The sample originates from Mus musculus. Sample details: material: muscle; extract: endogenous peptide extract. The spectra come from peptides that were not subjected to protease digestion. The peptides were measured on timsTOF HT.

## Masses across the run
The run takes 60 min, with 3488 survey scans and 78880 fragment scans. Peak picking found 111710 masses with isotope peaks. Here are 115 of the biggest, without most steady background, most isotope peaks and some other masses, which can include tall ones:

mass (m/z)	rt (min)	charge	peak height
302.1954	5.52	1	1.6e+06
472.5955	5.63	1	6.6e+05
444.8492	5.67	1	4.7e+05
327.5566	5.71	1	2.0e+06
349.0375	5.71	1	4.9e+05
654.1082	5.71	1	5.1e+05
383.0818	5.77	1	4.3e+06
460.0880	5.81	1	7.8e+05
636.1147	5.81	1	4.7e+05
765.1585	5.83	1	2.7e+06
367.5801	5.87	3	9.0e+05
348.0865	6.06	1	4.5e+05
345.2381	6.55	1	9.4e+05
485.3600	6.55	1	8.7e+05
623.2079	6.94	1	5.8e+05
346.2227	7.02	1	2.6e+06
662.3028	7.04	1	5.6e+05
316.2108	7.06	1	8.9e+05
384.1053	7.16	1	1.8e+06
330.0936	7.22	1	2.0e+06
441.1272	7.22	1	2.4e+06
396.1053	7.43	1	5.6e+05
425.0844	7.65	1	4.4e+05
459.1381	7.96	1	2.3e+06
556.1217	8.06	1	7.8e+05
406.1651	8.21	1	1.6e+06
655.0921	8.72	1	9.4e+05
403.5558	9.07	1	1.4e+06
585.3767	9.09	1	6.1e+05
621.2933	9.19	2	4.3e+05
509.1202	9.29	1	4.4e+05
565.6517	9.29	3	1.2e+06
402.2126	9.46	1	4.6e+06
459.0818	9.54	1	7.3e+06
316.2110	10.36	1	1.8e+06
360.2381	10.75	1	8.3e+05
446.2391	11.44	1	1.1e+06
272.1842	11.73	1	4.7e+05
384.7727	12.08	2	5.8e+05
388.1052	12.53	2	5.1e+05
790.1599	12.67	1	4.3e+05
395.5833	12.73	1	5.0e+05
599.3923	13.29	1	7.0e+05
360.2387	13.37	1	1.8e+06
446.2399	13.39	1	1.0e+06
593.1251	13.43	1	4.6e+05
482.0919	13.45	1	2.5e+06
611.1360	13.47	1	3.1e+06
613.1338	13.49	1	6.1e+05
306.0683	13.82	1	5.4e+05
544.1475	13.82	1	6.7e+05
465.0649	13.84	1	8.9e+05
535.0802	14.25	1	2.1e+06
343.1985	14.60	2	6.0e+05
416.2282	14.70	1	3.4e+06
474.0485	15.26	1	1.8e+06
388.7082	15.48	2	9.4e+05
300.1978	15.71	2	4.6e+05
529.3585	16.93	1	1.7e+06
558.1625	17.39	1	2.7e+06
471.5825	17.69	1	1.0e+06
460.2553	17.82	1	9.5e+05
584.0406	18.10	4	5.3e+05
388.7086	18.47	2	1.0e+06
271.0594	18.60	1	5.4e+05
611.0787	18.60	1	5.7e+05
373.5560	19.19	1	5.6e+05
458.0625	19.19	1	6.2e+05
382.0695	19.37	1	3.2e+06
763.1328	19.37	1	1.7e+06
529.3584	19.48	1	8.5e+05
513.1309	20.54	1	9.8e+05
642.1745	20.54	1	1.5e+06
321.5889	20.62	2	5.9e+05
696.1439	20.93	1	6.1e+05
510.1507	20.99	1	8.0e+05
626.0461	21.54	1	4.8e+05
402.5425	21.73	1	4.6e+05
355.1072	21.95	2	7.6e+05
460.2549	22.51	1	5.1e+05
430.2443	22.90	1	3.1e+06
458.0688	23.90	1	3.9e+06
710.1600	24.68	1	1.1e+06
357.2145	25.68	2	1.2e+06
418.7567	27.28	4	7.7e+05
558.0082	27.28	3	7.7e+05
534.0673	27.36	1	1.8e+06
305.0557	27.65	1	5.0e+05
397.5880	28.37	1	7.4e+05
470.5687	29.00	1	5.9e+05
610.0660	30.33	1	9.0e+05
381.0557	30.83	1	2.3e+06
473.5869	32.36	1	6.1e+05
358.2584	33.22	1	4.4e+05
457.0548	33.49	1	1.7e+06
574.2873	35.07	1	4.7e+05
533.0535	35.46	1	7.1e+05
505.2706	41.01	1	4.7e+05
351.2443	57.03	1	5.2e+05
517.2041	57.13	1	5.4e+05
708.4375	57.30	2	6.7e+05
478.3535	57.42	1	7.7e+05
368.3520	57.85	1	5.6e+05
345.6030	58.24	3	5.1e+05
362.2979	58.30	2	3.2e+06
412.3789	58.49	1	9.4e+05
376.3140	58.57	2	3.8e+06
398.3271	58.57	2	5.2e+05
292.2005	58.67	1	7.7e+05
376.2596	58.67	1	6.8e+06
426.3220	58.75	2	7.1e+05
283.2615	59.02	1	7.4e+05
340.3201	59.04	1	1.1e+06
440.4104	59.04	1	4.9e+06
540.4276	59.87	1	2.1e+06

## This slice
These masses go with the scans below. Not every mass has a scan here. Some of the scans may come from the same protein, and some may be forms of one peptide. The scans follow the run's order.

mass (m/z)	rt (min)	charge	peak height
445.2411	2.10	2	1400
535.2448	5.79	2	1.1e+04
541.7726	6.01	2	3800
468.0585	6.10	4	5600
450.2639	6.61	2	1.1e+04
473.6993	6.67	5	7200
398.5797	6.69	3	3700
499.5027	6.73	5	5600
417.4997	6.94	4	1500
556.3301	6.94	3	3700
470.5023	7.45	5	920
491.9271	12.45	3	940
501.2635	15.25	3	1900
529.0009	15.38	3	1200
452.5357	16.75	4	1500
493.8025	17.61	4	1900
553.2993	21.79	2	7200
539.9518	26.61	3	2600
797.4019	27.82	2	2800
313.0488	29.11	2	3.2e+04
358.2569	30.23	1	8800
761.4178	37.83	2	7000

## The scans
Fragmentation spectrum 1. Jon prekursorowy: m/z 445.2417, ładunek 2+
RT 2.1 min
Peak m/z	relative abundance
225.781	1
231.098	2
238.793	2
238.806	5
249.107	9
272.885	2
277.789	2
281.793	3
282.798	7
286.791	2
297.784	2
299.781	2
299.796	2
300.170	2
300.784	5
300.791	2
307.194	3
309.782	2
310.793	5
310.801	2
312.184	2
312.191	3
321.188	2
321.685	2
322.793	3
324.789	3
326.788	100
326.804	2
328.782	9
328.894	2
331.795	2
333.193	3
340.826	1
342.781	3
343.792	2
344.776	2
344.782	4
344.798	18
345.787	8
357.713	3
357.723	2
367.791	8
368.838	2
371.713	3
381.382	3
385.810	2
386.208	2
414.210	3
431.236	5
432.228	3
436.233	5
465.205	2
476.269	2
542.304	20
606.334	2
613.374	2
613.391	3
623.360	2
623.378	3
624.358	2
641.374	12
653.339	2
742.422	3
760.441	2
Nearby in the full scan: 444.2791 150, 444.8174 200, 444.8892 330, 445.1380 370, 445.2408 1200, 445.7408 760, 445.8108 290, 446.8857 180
Peptide candidates:
1. GREAKVTE, probability 50%
Protein: Titin (Ttn, A2ASS6), if the peptide is right
Annotation:
- 231.098: y2-H2O
- 249.107: y2
- 312.184: b6-H2O²⁺
- 321.188: b6²⁺
- 371.713: b7²⁺
- 414.210: b4
- 436.233: precursor-H2O²⁺
- 476.269: y4
- 542.304: b5
- 613.374: a6
- 623.360: b6-H2O
- 624.358: b6-NH3
- 641.374: b6
- 742.422: b7

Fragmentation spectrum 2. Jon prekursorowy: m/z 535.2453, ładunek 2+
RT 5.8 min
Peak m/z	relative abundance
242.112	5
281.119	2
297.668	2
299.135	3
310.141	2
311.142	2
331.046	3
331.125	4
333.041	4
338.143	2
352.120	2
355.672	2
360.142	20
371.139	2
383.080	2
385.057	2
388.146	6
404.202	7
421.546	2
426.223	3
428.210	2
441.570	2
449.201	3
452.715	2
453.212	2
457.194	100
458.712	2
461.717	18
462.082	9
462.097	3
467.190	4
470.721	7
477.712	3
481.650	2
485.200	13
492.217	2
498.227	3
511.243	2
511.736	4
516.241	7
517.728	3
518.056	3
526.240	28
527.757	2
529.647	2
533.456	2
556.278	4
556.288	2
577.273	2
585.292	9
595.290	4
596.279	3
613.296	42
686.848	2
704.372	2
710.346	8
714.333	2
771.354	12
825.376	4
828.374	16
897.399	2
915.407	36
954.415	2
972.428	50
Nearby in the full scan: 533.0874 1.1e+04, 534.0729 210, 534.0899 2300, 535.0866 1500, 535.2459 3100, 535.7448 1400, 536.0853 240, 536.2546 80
Peptide candidates:
1. PGSGGEKPPDE, probability 99%
Protein: Titin (Ttn, A2ASS6)
Annotation:
- 242.112: b3
- 299.135: b4
- 310.141: internal-PPD
- 331.125: internal-SGGE
- 338.143: b5-H2O
- 355.672: b8²⁺
- 360.142: y3
- 404.202: b9²⁺
- 449.201: y9-H2O²⁺
- 452.715: b10-H2O²⁺
- 457.194: y4
- 461.717: b10²⁺
- 467.190: b6-H2O
- 477.712: y10-H2O²⁺
- 485.200: b6
- 526.240: precursor-H2O²⁺
- 585.292: y5
- 595.290: b7-H2O
- 613.296: b7
- 710.346: b8
- 714.333: y6
- 771.354: y7
- 828.374: y8
- 897.399: y9-H2O
- 915.407: y9
- 954.415: y10-H2O
- 972.428: y10

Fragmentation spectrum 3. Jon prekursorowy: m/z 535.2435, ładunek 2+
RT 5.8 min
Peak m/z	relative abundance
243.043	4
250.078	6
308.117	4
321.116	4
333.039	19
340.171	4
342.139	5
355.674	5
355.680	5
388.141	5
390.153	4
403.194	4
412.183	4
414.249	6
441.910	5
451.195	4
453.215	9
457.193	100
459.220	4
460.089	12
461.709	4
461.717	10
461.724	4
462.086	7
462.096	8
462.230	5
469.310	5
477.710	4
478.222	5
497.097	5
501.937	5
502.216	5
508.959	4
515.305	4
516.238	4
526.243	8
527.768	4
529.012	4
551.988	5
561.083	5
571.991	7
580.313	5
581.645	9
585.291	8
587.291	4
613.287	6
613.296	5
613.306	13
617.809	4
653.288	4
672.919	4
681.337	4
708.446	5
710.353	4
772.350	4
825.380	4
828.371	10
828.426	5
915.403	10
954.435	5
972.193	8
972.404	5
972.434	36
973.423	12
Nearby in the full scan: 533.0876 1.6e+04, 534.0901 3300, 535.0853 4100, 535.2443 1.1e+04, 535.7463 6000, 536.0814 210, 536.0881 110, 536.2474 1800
The same precursor as scan 2 and at about the same time. Shared peaks include that scan's b8, b8²⁺, b10²⁺, y4, y5, y8, y9 and y10.
Peptide candidates:
1. PGSGGEKPPDE, probability 99%
Protein: Titin (Ttn, A2ASS6)
Annotation:
- 355.680: b8²⁺
- 457.193: y4
- 461.717: b10²⁺
- 477.710: y10-H2O²⁺
- 526.243: precursor-H2O²⁺
- 585.291: y5
- 613.296: b7
- 710.353: b8
- 828.371: y8
- 915.403: y9
- 954.435: y10-H2O
- 972.434: y10

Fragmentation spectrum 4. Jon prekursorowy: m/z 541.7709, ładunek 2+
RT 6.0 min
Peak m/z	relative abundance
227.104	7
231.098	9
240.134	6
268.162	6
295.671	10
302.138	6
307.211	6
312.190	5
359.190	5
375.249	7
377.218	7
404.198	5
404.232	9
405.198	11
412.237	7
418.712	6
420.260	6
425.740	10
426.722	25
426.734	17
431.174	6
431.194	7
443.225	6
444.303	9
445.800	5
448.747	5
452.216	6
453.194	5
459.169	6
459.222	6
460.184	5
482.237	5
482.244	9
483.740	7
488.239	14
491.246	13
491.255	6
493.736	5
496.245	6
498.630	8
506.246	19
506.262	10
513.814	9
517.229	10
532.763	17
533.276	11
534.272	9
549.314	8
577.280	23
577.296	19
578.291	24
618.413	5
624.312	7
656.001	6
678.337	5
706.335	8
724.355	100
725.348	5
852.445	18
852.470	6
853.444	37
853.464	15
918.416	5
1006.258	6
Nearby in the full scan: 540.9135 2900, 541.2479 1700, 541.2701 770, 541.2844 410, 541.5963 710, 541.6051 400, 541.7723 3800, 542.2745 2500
Peptide candidates:
1. TEKFATEEK, probability 99%
Protein: Titin (Ttn, A2ASS6)
Annotation:
- 231.098: b2
- 359.190: b3
- 404.198: b7²⁺
- 405.198: y3
- 426.722: y7²⁺
- 431.174: internal-ATEE
- 482.244: y8-H2O²⁺
- 488.239: y4-H2O
- 491.246: y8²⁺
- 506.246: y4
- 506.262: b4
- 532.763: precursor-H2O²⁺
- 577.280: y5
- 577.296: b5
- 678.337: b6
- 706.335: y6-H2O
- 724.355: y6
- 852.445: y7
- 918.416: b8-H2O

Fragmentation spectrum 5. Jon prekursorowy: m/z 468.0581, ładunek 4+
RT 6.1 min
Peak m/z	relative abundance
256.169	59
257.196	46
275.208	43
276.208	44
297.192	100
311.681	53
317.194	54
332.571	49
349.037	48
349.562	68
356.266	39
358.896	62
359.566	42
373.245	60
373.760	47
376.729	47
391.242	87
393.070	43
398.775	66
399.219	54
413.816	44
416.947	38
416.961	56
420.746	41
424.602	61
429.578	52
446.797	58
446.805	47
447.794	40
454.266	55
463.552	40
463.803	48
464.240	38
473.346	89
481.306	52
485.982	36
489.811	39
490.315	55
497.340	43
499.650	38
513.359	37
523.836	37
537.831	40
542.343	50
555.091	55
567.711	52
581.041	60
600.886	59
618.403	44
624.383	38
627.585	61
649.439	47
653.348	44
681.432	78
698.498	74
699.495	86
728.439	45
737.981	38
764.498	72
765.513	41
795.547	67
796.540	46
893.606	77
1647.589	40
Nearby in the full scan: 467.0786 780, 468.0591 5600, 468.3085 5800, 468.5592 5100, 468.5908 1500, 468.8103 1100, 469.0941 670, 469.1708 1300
Peptide candidates:
1. PAKVPEKKVPPPKVVKK, probability 99%
Protein: Titin (Ttn, A2ASS6)
Annotation:
- 257.196: y2-H2O
- 275.208: y2
- 297.192: b3
- 311.681: b6²⁺
- 356.266: y3-H2O
- 358.896: b10³⁺
- 391.242: b11³⁺
- 446.805: y8²⁺
- 454.266: internal-KVPE
- 463.552: precursor-H2O⁴⁺
- 463.803: precursor-NH3⁴⁺
- 473.346: y4
- 537.831: b10²⁺
- 567.711: y15³⁺
- 649.439: internal-PPKVVK
- 698.498: y6
- 795.547: y7

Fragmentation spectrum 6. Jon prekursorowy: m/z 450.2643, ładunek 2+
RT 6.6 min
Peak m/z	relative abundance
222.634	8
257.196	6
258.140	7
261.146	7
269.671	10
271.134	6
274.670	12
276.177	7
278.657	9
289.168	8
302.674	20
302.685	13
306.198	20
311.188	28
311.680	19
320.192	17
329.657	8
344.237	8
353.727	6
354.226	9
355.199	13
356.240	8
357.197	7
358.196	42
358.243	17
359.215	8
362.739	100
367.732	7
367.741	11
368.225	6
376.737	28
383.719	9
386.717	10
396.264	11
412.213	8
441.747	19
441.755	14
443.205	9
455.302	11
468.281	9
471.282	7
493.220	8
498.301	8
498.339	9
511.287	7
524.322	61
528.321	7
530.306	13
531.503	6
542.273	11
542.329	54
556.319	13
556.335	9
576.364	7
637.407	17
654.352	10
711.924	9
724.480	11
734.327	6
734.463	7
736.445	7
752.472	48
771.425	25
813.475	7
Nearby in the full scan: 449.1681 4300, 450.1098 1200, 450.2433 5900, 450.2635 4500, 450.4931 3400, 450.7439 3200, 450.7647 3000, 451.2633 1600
Peptide candidates:
1. KKTPSPIE, probability 99%
Protein: Titin (Ttn, A2ASS6)
Annotation:
- 257.196: b2
- 261.146: y2
- 311.188: b6-H2O²⁺
- 311.680: b6-NH3²⁺
- 320.192: b6²⁺
- 358.196: y3
- 358.243: b3
- 367.732: b7-H2O²⁺
- 368.225: b7-NH3²⁺
- 376.737: b7²⁺
- 441.747: precursor-NH3²⁺
- 455.302: b4
- 524.322: b5-H2O
- 542.273: y5
- 542.329: b5
- 734.463: b7-H2O
- 752.472: b7
- 771.425: y7

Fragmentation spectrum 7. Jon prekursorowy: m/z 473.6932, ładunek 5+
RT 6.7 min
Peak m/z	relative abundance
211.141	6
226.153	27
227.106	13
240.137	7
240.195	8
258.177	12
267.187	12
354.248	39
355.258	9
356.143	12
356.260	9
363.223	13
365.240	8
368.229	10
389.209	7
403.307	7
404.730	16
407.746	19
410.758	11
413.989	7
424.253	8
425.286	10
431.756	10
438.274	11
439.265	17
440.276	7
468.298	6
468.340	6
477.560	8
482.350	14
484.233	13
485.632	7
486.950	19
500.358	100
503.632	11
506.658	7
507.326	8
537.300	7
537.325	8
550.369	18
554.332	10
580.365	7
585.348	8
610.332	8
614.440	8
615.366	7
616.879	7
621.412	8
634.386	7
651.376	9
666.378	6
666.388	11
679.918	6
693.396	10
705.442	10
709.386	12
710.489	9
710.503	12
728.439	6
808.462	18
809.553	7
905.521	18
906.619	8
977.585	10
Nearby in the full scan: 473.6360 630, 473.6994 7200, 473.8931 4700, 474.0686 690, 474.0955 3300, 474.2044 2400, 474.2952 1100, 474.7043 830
Peptide candidates:
1. PEAPKKPVPEEKKPVPIPKKK, probability 90%
Protein: Titin (Ttn, A2ASS6)
Annotation:
- 227.106: b2
- 258.177: y2-NH3
- 354.248: internal-PKK
- 356.143: internal-PEE
- 403.307: y3
- 424.253: b8²⁺
- 425.286: internal-APKK
- 486.950: b13³⁺
- 500.358: y4
- 506.658: y13³⁺
- 537.300: b10²⁺
- 550.369: internal-PKKPV
- 651.376: b6
- 709.386: internal-PEEKKP
- 710.489: y6
- 809.553: y7
- 906.619: y8

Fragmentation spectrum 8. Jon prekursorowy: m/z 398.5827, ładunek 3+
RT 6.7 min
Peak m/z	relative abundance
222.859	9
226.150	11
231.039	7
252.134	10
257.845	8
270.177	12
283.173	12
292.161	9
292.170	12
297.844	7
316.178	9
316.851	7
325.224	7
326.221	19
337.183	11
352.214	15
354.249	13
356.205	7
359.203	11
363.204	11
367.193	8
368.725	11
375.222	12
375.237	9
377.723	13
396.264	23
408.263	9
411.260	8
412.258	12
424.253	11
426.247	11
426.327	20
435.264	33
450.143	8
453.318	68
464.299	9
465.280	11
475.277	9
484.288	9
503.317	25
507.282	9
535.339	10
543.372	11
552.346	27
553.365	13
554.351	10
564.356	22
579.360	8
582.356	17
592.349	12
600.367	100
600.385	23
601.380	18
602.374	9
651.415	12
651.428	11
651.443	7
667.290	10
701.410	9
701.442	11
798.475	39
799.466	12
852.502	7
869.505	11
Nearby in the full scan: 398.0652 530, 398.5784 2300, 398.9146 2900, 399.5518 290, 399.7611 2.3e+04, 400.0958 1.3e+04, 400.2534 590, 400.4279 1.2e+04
Peptide candidates:
1. KVPAPTPKKVE, probability 99%
Protein: Titin (Ttn, A2ASS6)
Annotation:
- 325.224: b3
- 354.249: internal-PKK
- 375.222: y3
- 396.264: b4
- 424.253: internal-PTPK
- 426.247: y8-H2O²⁺
- 435.264: y8²⁺
- 453.318: internal-PKKV
- 475.277: y9-NH3²⁺
- 503.317: y4
- 552.346: internal-PTPKK
- 582.356: y5-H2O
- 600.367: y5
- 651.415: internal-PTPKKV
- 701.410: y6
- 798.475: y7
- 869.505: y8

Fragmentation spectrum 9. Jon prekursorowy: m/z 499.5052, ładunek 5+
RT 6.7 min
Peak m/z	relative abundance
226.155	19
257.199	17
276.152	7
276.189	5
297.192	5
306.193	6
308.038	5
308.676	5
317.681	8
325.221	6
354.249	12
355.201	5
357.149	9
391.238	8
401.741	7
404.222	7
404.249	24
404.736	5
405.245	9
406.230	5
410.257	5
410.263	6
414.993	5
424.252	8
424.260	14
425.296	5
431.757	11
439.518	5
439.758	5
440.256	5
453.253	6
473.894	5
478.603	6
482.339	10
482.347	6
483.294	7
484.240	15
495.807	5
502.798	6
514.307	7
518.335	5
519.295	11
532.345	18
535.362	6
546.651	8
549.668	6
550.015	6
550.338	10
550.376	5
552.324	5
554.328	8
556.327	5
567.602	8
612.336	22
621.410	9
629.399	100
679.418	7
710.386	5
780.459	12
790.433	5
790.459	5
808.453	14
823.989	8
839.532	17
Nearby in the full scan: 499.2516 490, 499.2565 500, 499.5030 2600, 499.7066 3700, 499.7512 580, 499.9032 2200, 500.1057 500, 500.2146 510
Compared with scan 7, the neutral mass is about 129.06 Da heavier. Recurring here: scan 7's b8²⁺. Moved by the same mass, divided by the ion's charge: that scan's y6 to 839.532 (y7 here), y13³⁺ to 549.668 (y14³⁺ here).
Peptide candidates:
1. PEAPKKPVPEEKKPVPIPKKKE, probability 90%
Protein: Titin (Ttn, A2ASS6)
Annotation:
- 276.152: y2
- 297.192: internal-APK
- 306.193: y5-H2O²⁺
- 317.681: b6-NH3²⁺
- 325.221: internal-KPV
- 354.249: internal-PKK
- 404.249: y3
- 424.252: b8²⁺
- 482.347: internal-PKKK
- 483.294: internal-EKKP
- 484.240: internal-PEEK
- 518.335: y9²⁺
- 519.295: b14³⁺
- 532.345: y4
- 549.668: y14³⁺
- 552.324: b15³⁺
- 612.336: internal-PEEKK
- 629.399: y5
- 823.989: y14²⁺
- 839.532: y7

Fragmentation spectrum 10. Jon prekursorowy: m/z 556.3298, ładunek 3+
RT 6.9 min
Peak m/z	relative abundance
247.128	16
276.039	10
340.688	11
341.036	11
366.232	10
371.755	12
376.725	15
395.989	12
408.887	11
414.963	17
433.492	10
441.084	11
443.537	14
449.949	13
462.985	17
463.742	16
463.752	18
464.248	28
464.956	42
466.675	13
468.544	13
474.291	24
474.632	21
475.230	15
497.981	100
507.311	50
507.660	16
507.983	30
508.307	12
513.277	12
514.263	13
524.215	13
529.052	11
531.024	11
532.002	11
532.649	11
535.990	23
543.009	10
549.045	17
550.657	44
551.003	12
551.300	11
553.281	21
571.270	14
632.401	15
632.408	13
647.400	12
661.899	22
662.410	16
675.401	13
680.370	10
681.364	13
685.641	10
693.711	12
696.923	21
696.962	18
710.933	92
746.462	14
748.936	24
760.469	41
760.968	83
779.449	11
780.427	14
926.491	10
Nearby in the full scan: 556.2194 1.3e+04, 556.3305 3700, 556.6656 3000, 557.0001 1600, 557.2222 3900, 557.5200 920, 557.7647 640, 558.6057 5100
Peptide candidates:
1. AVSKKKVPEKPEVVE, probability 90%
Protein: Titin (Ttn, A2ASS6)
Annotation:
- 247.128: y2
- 463.742: y8²⁺
- 513.277: y9²⁺
- 532.649: y14³⁺
- 550.657: precursor-NH3³⁺
- 710.933: b13²⁺
- 748.936: y13²⁺
- 760.469: b14²⁺
- 926.491: y8

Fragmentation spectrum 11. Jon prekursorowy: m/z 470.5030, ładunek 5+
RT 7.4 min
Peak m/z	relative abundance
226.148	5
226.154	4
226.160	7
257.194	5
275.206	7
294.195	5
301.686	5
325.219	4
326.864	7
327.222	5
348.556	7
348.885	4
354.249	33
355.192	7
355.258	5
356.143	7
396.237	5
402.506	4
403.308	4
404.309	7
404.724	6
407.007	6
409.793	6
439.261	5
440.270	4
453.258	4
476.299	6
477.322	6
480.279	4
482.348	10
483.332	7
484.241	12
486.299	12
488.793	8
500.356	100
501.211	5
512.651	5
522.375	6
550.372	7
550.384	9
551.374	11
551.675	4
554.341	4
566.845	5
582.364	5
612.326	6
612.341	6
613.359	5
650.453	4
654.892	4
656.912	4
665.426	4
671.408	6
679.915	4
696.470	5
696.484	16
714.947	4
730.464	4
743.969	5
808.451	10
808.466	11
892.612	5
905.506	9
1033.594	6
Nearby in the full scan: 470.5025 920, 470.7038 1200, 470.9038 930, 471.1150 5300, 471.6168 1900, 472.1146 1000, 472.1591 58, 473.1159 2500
Peptide candidates:
1. PVVPKKPVPEEKKPVPVPKKK, probability 90%
Protein: Titin (Ttn, A2ASS6)
Annotation:
- 257.194: y2-H2O
- 275.206: y2
- 325.219: b6²⁺
- 354.249: internal-PKK
- 356.143: internal-PEE
- 403.308: y3
- 483.332: y4-NH3
- 484.241: internal-PEEK
- 486.299: b13³⁺
- 500.356: y4
- 550.372: internal-PKKPV
- 551.675: b15³⁺
- 696.470: y6
- 892.612: y8

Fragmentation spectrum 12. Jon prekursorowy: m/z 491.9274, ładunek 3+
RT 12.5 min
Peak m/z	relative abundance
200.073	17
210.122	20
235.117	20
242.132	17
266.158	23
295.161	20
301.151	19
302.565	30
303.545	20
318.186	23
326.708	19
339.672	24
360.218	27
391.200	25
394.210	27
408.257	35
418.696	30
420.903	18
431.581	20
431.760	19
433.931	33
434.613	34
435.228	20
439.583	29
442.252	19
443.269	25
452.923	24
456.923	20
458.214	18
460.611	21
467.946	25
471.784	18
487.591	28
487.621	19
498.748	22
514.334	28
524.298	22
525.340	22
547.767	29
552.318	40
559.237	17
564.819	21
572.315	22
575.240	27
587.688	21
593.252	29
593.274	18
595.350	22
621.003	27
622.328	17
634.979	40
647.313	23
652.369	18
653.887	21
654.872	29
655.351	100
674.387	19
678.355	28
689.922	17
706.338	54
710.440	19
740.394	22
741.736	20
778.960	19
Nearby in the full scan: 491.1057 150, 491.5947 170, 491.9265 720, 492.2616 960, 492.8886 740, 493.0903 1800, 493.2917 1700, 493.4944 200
Peptide candidates:
1. SDKFDIIADGKKH, probability 45%
Protein: Titin (Ttn, A2ASS6), if the peptide is right
Annotation:
- 572.315: y10²⁺
- 575.240: b5-H2O
- 593.252: b5
- 655.351: y6
- 706.338: b6

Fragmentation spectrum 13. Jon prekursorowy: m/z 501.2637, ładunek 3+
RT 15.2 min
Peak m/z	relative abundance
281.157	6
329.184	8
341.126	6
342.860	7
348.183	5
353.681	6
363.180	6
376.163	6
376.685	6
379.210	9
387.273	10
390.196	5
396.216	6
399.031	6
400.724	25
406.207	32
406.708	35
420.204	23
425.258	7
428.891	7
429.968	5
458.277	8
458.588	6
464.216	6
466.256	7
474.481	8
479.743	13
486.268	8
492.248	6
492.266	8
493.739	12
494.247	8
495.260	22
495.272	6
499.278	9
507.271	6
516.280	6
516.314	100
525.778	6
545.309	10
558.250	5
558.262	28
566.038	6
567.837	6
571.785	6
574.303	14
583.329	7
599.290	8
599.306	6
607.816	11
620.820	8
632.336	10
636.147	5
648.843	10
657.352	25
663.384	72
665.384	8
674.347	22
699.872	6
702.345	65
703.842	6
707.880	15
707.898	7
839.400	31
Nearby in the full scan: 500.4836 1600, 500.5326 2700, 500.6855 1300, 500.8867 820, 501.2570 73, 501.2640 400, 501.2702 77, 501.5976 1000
Peptide candidates:
1. STVREEHFEVLR, probability 99%
Protein: Titin (Ttn, A2ASS6)
Annotation:
- 387.273: y3
- 400.724: y6²⁺
- 420.204: b7²⁺
- 486.268: internal-TVRE
- 493.739: b8²⁺
- 495.260: precursor-H2O³⁺
- 516.314: y4
- 558.262: b9²⁺
- 599.306: y9-NH3²⁺
- 607.816: y9²⁺
- 648.843: y10-NH3²⁺
- 657.352: y10²⁺
- 663.384: y5
- 674.347: a6
- 702.345: b6
- 707.880: y11²⁺
- 839.400: b7

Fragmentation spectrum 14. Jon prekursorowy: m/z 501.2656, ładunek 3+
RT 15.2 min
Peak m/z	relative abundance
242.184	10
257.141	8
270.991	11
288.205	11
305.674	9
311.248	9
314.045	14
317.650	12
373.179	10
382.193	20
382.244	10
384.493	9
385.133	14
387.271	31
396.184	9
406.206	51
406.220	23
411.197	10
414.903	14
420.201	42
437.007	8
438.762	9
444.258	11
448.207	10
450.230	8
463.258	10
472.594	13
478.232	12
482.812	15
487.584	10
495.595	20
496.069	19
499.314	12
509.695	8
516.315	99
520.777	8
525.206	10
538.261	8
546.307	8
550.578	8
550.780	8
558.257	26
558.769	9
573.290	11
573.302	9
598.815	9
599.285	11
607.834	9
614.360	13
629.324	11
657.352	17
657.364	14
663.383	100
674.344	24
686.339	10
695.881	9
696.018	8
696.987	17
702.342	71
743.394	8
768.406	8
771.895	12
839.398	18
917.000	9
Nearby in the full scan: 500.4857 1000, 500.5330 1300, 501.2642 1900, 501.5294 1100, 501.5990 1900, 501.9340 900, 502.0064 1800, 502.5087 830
Same precursor as scan 13 and at about the same time. The peaks in common include that scan's b6, b7, b7²⁺, b9²⁺, y3, y4, y5 and y10²⁺.
Peptide candidates:
1. STVREEHFEVLR, probability 99%
Protein: Titin (Ttn, A2ASS6)
Annotation:
- 288.205: y2
- 387.271: y3
- 411.197: b7-H2O²⁺
- 420.201: b7²⁺
- 444.258: b4
- 516.315: y4
- 558.257: b9²⁺
- 573.302: b5
- 598.815: y9-H2O²⁺
- 599.285: b10-NH3²⁺
- 657.352: y10²⁺
- 663.383: y5
- 674.344: a6
- 702.342: b6
- 839.398: b7

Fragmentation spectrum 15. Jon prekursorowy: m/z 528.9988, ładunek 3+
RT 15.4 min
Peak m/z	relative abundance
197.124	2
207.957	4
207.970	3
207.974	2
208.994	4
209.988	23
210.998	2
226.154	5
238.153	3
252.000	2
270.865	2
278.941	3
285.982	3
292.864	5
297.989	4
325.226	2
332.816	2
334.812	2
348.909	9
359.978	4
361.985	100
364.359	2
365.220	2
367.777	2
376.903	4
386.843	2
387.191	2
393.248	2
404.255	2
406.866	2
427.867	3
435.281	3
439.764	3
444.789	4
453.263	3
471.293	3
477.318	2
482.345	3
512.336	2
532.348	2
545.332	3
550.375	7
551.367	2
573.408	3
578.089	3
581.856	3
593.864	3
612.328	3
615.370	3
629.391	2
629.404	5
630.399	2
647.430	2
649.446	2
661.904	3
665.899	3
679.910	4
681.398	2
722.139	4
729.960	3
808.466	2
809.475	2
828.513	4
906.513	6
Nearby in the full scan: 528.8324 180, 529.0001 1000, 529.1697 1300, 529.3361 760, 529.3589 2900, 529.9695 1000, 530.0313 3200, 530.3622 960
Peptide candidates: unassigned

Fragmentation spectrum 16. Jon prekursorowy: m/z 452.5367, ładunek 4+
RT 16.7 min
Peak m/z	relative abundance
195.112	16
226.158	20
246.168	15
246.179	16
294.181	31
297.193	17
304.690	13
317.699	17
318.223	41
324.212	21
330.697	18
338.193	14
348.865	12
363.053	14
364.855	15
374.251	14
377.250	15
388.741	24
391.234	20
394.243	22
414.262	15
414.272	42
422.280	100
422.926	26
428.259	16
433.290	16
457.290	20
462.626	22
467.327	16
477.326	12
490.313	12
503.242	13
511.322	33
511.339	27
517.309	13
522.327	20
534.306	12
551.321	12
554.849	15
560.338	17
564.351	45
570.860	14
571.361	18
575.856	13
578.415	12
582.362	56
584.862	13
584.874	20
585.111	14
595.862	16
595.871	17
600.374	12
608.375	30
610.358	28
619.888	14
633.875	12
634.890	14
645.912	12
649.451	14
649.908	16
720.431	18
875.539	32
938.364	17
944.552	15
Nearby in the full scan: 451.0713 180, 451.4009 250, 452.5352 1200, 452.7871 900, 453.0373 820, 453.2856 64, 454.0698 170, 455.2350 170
Peptide candidates:
1. KPPVPVPKKVEPPPAKV, probability 90%
Protein: Titin (Ttn, A2ASS6)
Annotation:
- 226.158: b2
- 246.179: y2
- 294.181: internal-PPV
- 297.193: internal-PAK
- 304.690: y6²⁺
- 391.234: internal-PPVP
- 394.243: internal-PPAK
- 414.272: y4
- 422.280: b4
- 462.626: y13³⁺
- 477.326: b9-H2O²⁺
- 511.322: y5
- 560.338: y16³⁺
- 582.362: internal-PKKVE
- 600.374: b11²⁺
- 608.375: y6

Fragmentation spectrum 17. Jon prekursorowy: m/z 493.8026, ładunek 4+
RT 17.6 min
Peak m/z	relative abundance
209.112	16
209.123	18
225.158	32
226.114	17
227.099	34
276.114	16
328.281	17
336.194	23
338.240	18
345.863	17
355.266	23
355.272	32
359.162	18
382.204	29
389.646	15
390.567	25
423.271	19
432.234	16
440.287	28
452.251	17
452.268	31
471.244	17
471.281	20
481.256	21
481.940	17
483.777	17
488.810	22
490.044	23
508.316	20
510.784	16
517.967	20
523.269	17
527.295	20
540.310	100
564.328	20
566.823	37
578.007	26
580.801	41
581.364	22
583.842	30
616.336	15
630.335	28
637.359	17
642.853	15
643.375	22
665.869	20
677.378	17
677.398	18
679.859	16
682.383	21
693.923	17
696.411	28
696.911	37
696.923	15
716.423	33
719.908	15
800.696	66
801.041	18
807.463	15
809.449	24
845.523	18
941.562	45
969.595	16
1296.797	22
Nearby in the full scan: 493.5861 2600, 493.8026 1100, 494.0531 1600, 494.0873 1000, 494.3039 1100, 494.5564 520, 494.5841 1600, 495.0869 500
Peptide candidates:
1. KLLPEPKPQPKEEVVLK, probability 90%
Protein: Titin (Ttn, A2ASS6)
Annotation:
- 225.158: b2-NH3
- 338.240: b3-NH3
- 355.272: b3
- 471.281: y8²⁺
- 581.364: b5
- 583.842: y10²⁺
- 696.411: y12²⁺
- 696.911: y12²⁺ 13C
- 716.423: y6
- 807.463: b14²⁺
- 809.449: y14²⁺
- 941.562: y8

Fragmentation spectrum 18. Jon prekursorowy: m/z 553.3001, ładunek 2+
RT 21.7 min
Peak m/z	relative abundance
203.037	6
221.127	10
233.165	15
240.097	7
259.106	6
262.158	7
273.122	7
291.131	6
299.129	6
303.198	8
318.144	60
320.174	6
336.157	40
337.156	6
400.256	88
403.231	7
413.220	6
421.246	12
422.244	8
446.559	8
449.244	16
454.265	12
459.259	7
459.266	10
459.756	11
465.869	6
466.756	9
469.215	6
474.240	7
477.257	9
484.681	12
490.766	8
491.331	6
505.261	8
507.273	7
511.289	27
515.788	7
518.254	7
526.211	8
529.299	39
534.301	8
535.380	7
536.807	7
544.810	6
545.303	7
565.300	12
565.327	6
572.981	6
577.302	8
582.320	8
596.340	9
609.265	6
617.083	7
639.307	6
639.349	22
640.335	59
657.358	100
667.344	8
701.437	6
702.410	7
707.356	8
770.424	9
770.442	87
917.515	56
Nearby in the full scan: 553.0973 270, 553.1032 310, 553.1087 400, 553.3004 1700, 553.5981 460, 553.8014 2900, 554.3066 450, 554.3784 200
Peptide candidates:
1. STFIQEPKVG, probability 99%
Protein: Titin (Ttn, A2ASS6)
Annotation:
- 303.198: y3
- 318.144: b3-H2O
- 320.174: y6-H2O²⁺
- 336.157: b3
- 400.256: y4
- 421.246: a4
- 449.244: b4
- 454.265: internal-EPKV
- 459.259: y8²⁺
- 507.273: b9-NH3²⁺
- 511.289: y5-H2O
- 515.788: b9²⁺
- 529.299: y5
- 577.302: b5
- 639.349: y6-H2O
- 640.335: y6-NH3
- 657.358: y6
- 770.442: y7
- 917.515: y8

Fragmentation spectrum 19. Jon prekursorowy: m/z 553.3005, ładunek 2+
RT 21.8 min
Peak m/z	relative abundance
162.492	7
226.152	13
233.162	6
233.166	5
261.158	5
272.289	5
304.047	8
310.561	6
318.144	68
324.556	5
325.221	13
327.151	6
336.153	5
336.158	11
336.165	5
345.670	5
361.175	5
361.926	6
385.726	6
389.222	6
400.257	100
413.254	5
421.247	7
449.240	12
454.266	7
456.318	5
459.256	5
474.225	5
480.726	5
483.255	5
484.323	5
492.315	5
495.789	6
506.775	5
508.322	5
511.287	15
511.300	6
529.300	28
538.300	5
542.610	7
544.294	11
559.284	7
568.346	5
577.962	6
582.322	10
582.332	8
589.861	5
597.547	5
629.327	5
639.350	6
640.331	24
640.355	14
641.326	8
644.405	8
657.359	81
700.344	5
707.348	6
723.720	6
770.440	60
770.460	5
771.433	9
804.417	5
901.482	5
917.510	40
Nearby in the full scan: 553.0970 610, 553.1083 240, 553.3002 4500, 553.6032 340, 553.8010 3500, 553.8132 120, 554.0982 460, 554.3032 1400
The same precursor as scan 18 and at about the same time. Shared peaks include scan 18's b3, b4, y4, y5, y6, y7, y8 and y8²⁺.
Peptide candidates:
1. STFIQEPKVG, probability 99%
Protein: Titin (Ttn, A2ASS6)
Annotation:
- 318.144: b3-H2O
- 336.158: b3
- 385.726: y7²⁺
- 389.222: internal-FIQ
- 400.257: y4
- 421.247: a4
- 449.240: b4
- 454.266: internal-EPKV
- 459.256: y8²⁺
- 483.255: internal-QEPK
- 506.775: b9-H2O²⁺
- 511.287: y5-H2O
- 529.300: y5
- 544.294: precursor-H2O²⁺
- 559.284: b5-H2O
- 639.350: y6-H2O
- 640.331: y6-NH3
- 657.359: y6
- 770.440: y7
- 917.510: y8

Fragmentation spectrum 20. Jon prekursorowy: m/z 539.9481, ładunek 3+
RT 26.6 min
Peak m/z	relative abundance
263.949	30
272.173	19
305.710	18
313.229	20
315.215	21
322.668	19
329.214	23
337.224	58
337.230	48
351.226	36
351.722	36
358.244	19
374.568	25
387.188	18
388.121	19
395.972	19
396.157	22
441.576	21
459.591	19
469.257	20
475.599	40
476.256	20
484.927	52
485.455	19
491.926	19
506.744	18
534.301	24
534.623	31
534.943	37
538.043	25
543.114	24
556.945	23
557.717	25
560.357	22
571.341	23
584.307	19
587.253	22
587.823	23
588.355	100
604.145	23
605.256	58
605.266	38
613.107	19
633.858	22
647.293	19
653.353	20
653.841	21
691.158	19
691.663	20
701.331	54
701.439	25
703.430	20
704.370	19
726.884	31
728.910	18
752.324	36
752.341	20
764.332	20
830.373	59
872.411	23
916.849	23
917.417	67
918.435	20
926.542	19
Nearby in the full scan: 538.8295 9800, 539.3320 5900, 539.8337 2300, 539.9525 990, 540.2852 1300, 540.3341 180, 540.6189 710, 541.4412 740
Peptide candidates:
1. TKKMVISEEKMFF, probability 99%
Protein: Titin (Ttn, A2ASS6)
Annotation:
- 351.226: b6²⁺
- 358.244: b3
- 387.188: internal-EEK
- 506.744: y8-H2O²⁺
- 560.357: a5
- 587.823: b10²⁺
- 588.355: b5
- 653.353: b11²⁺
- 701.331: y5
- 701.439: b6
- 726.884: b12²⁺
- 830.373: y6
- 917.417: y7

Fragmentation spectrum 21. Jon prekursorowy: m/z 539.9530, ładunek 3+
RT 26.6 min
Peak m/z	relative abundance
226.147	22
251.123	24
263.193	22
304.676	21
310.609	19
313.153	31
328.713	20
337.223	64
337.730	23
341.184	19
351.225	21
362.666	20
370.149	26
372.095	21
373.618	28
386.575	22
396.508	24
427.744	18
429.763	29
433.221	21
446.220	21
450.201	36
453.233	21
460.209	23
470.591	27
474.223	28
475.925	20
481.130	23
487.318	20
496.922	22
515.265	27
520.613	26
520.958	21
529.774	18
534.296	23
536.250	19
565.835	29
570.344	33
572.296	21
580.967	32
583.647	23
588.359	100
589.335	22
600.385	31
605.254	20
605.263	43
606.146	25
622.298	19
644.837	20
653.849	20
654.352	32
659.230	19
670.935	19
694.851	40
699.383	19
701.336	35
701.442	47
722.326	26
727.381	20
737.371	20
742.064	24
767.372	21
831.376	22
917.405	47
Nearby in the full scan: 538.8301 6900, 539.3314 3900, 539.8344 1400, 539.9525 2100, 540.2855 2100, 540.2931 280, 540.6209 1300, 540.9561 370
Same precursor as scan 20 and at about the same time. Shared peaks include scan 20's b5, b6, b6²⁺, y5 and y7.
Peptide candidates:
1. TKKMVISEEKMFF, probability 99%
Protein: Titin (Ttn, A2ASS6)
Annotation:
- 313.153: y2
- 351.225: b6²⁺
- 450.201: y7-H2O²⁺
- 474.223: internal-SEEK
- 515.265: b9-NH3²⁺
- 570.344: b5-H2O
- 572.296: y4
- 588.359: b5
- 622.298: y10-NH3²⁺
- 644.837: b11-NH3²⁺
- 694.851: y11²⁺
- 701.336: y5
- 701.442: b6
- 917.405: y7

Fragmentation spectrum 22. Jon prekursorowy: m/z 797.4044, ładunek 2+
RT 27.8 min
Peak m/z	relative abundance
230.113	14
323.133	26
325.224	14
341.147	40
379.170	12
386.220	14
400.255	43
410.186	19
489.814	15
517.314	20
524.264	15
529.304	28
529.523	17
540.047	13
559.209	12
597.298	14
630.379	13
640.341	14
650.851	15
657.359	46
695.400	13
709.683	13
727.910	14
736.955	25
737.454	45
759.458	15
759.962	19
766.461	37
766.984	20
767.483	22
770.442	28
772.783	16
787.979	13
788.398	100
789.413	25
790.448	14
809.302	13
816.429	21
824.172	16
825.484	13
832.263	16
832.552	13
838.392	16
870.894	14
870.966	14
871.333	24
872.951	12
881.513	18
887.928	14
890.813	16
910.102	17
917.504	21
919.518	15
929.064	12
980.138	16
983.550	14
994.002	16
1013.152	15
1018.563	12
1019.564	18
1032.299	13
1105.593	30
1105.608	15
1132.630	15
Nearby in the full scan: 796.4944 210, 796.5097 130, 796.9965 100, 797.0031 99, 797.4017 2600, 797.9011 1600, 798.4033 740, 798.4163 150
Relative to scan 19, the neutral mass is about 488.21 Da heavier. The peaks in common include that scan's y4, y5, y6, y7 and y8.
Peptide candidates:
1. QTQMSTFIQEPKVG, probability 99%
Protein: Titin (Ttn, A2ASS6)
Annotation:
- 230.113: b2
- 325.224: internal-PKV
- 341.147: b3-NH3
- 400.255: y4
- 529.304: y5
- 559.209: b5-NH3
- 640.341: y6-NH3
- 657.359: y6
- 770.442: y7
- 788.398: precursor-H2O²⁺
- 917.504: y8
- 1018.563: y9
- 1105.593: y10

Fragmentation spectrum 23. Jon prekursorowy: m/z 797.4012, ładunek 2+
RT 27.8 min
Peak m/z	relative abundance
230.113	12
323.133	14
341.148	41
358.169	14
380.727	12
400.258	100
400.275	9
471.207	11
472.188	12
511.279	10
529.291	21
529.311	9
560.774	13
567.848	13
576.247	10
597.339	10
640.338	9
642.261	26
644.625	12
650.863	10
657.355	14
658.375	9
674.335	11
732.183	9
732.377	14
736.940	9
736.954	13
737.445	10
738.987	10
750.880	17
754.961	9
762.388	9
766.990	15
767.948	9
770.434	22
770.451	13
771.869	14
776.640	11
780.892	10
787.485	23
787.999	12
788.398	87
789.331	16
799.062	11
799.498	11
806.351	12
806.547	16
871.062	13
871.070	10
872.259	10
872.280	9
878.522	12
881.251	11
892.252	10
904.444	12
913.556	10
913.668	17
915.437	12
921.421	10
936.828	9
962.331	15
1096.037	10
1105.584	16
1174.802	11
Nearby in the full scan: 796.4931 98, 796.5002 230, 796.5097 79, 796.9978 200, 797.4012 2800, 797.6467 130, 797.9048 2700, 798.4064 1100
The same precursor as scan 22 and at about the same time. The peaks in common include scan 22's b2, y4, y5, y6, y7 and y10.
Peptide candidates:
1. QTQMSTFIQEPKVG, probability 99%
Protein: Titin (Ttn, A2ASS6)
Annotation:
- 230.113: b2
- 341.148: b3-NH3
- 358.169: b3
- 400.258: y4
- 471.207: b4-H2O
- 472.188: b4-NH3
- 511.279: y5-H2O
- 529.291: y5
- 576.247: b5
- 640.338: y6-NH3
- 657.355: y6
- 674.335: y12-NH3²⁺
- 750.880: b13-H2O²⁺
- 770.434: y7
- 788.398: precursor-H2O²⁺
- 806.351: b7-H2O
- 1105.584: y10

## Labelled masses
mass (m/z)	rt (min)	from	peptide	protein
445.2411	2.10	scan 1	GREAKVTE (only a guess)	Ttn, if the peptide is right
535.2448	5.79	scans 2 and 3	PGSGGEKPPDE	Ttn
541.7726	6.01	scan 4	TEKFATEEK	Ttn
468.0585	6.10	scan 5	PAKVPEKKVPPPKVVKK	Ttn
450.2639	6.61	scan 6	KKTPSPIE	Ttn
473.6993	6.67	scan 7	PEAPKKPVPEEKKPVPIPKKK	Ttn
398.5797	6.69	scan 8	KVPAPTPKKVE	Ttn
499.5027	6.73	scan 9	PEAPKKPVPEEKKPVPIPKKKE	Ttn
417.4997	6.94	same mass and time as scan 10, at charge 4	AVSKKKVPEKPEVVE	Ttn
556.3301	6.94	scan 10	AVSKKKVPEKPEVVE	Ttn
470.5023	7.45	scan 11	PVVPKKPVPEEKKPVPVPKKK	Ttn
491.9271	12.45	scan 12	SDKFDIIADGKKH (only a guess)	Ttn, if the peptide is right
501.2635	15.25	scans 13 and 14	STVREEHFEVLR	Ttn
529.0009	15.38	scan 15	unassigned	-
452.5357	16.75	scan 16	KPPVPVPKKVEPPPAKV	Ttn
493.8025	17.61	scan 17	KLLPEPKPQPKEEVVLK	Ttn
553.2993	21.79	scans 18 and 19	STFIQEPKVG	Ttn
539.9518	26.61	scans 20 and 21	TKKMVISEEKMFF	Ttn
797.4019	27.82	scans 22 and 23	QTQMSTFIQEPKVG	Ttn
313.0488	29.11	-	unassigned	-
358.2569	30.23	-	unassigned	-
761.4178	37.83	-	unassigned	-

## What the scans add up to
- Scans 2, 3, 4, 5, 6, 7, 8, 9, 10, 11, 13, 14, 16, 17, 18, 19, 20, 21, 22 and 23: 15 peptides of Titin (Ttn, A2ASS6). These scans cover residues 912-923, 1048-1056, 1192-1205, 10053-10069, 10123-10135, 10203-10224, 10855-10875, 10920-10936, 10948-10958, 12693-12707, 12725-12741, 12867-12874 and 12882-12892 of its 35213 residues. Scans 1 and 12 may belong here too.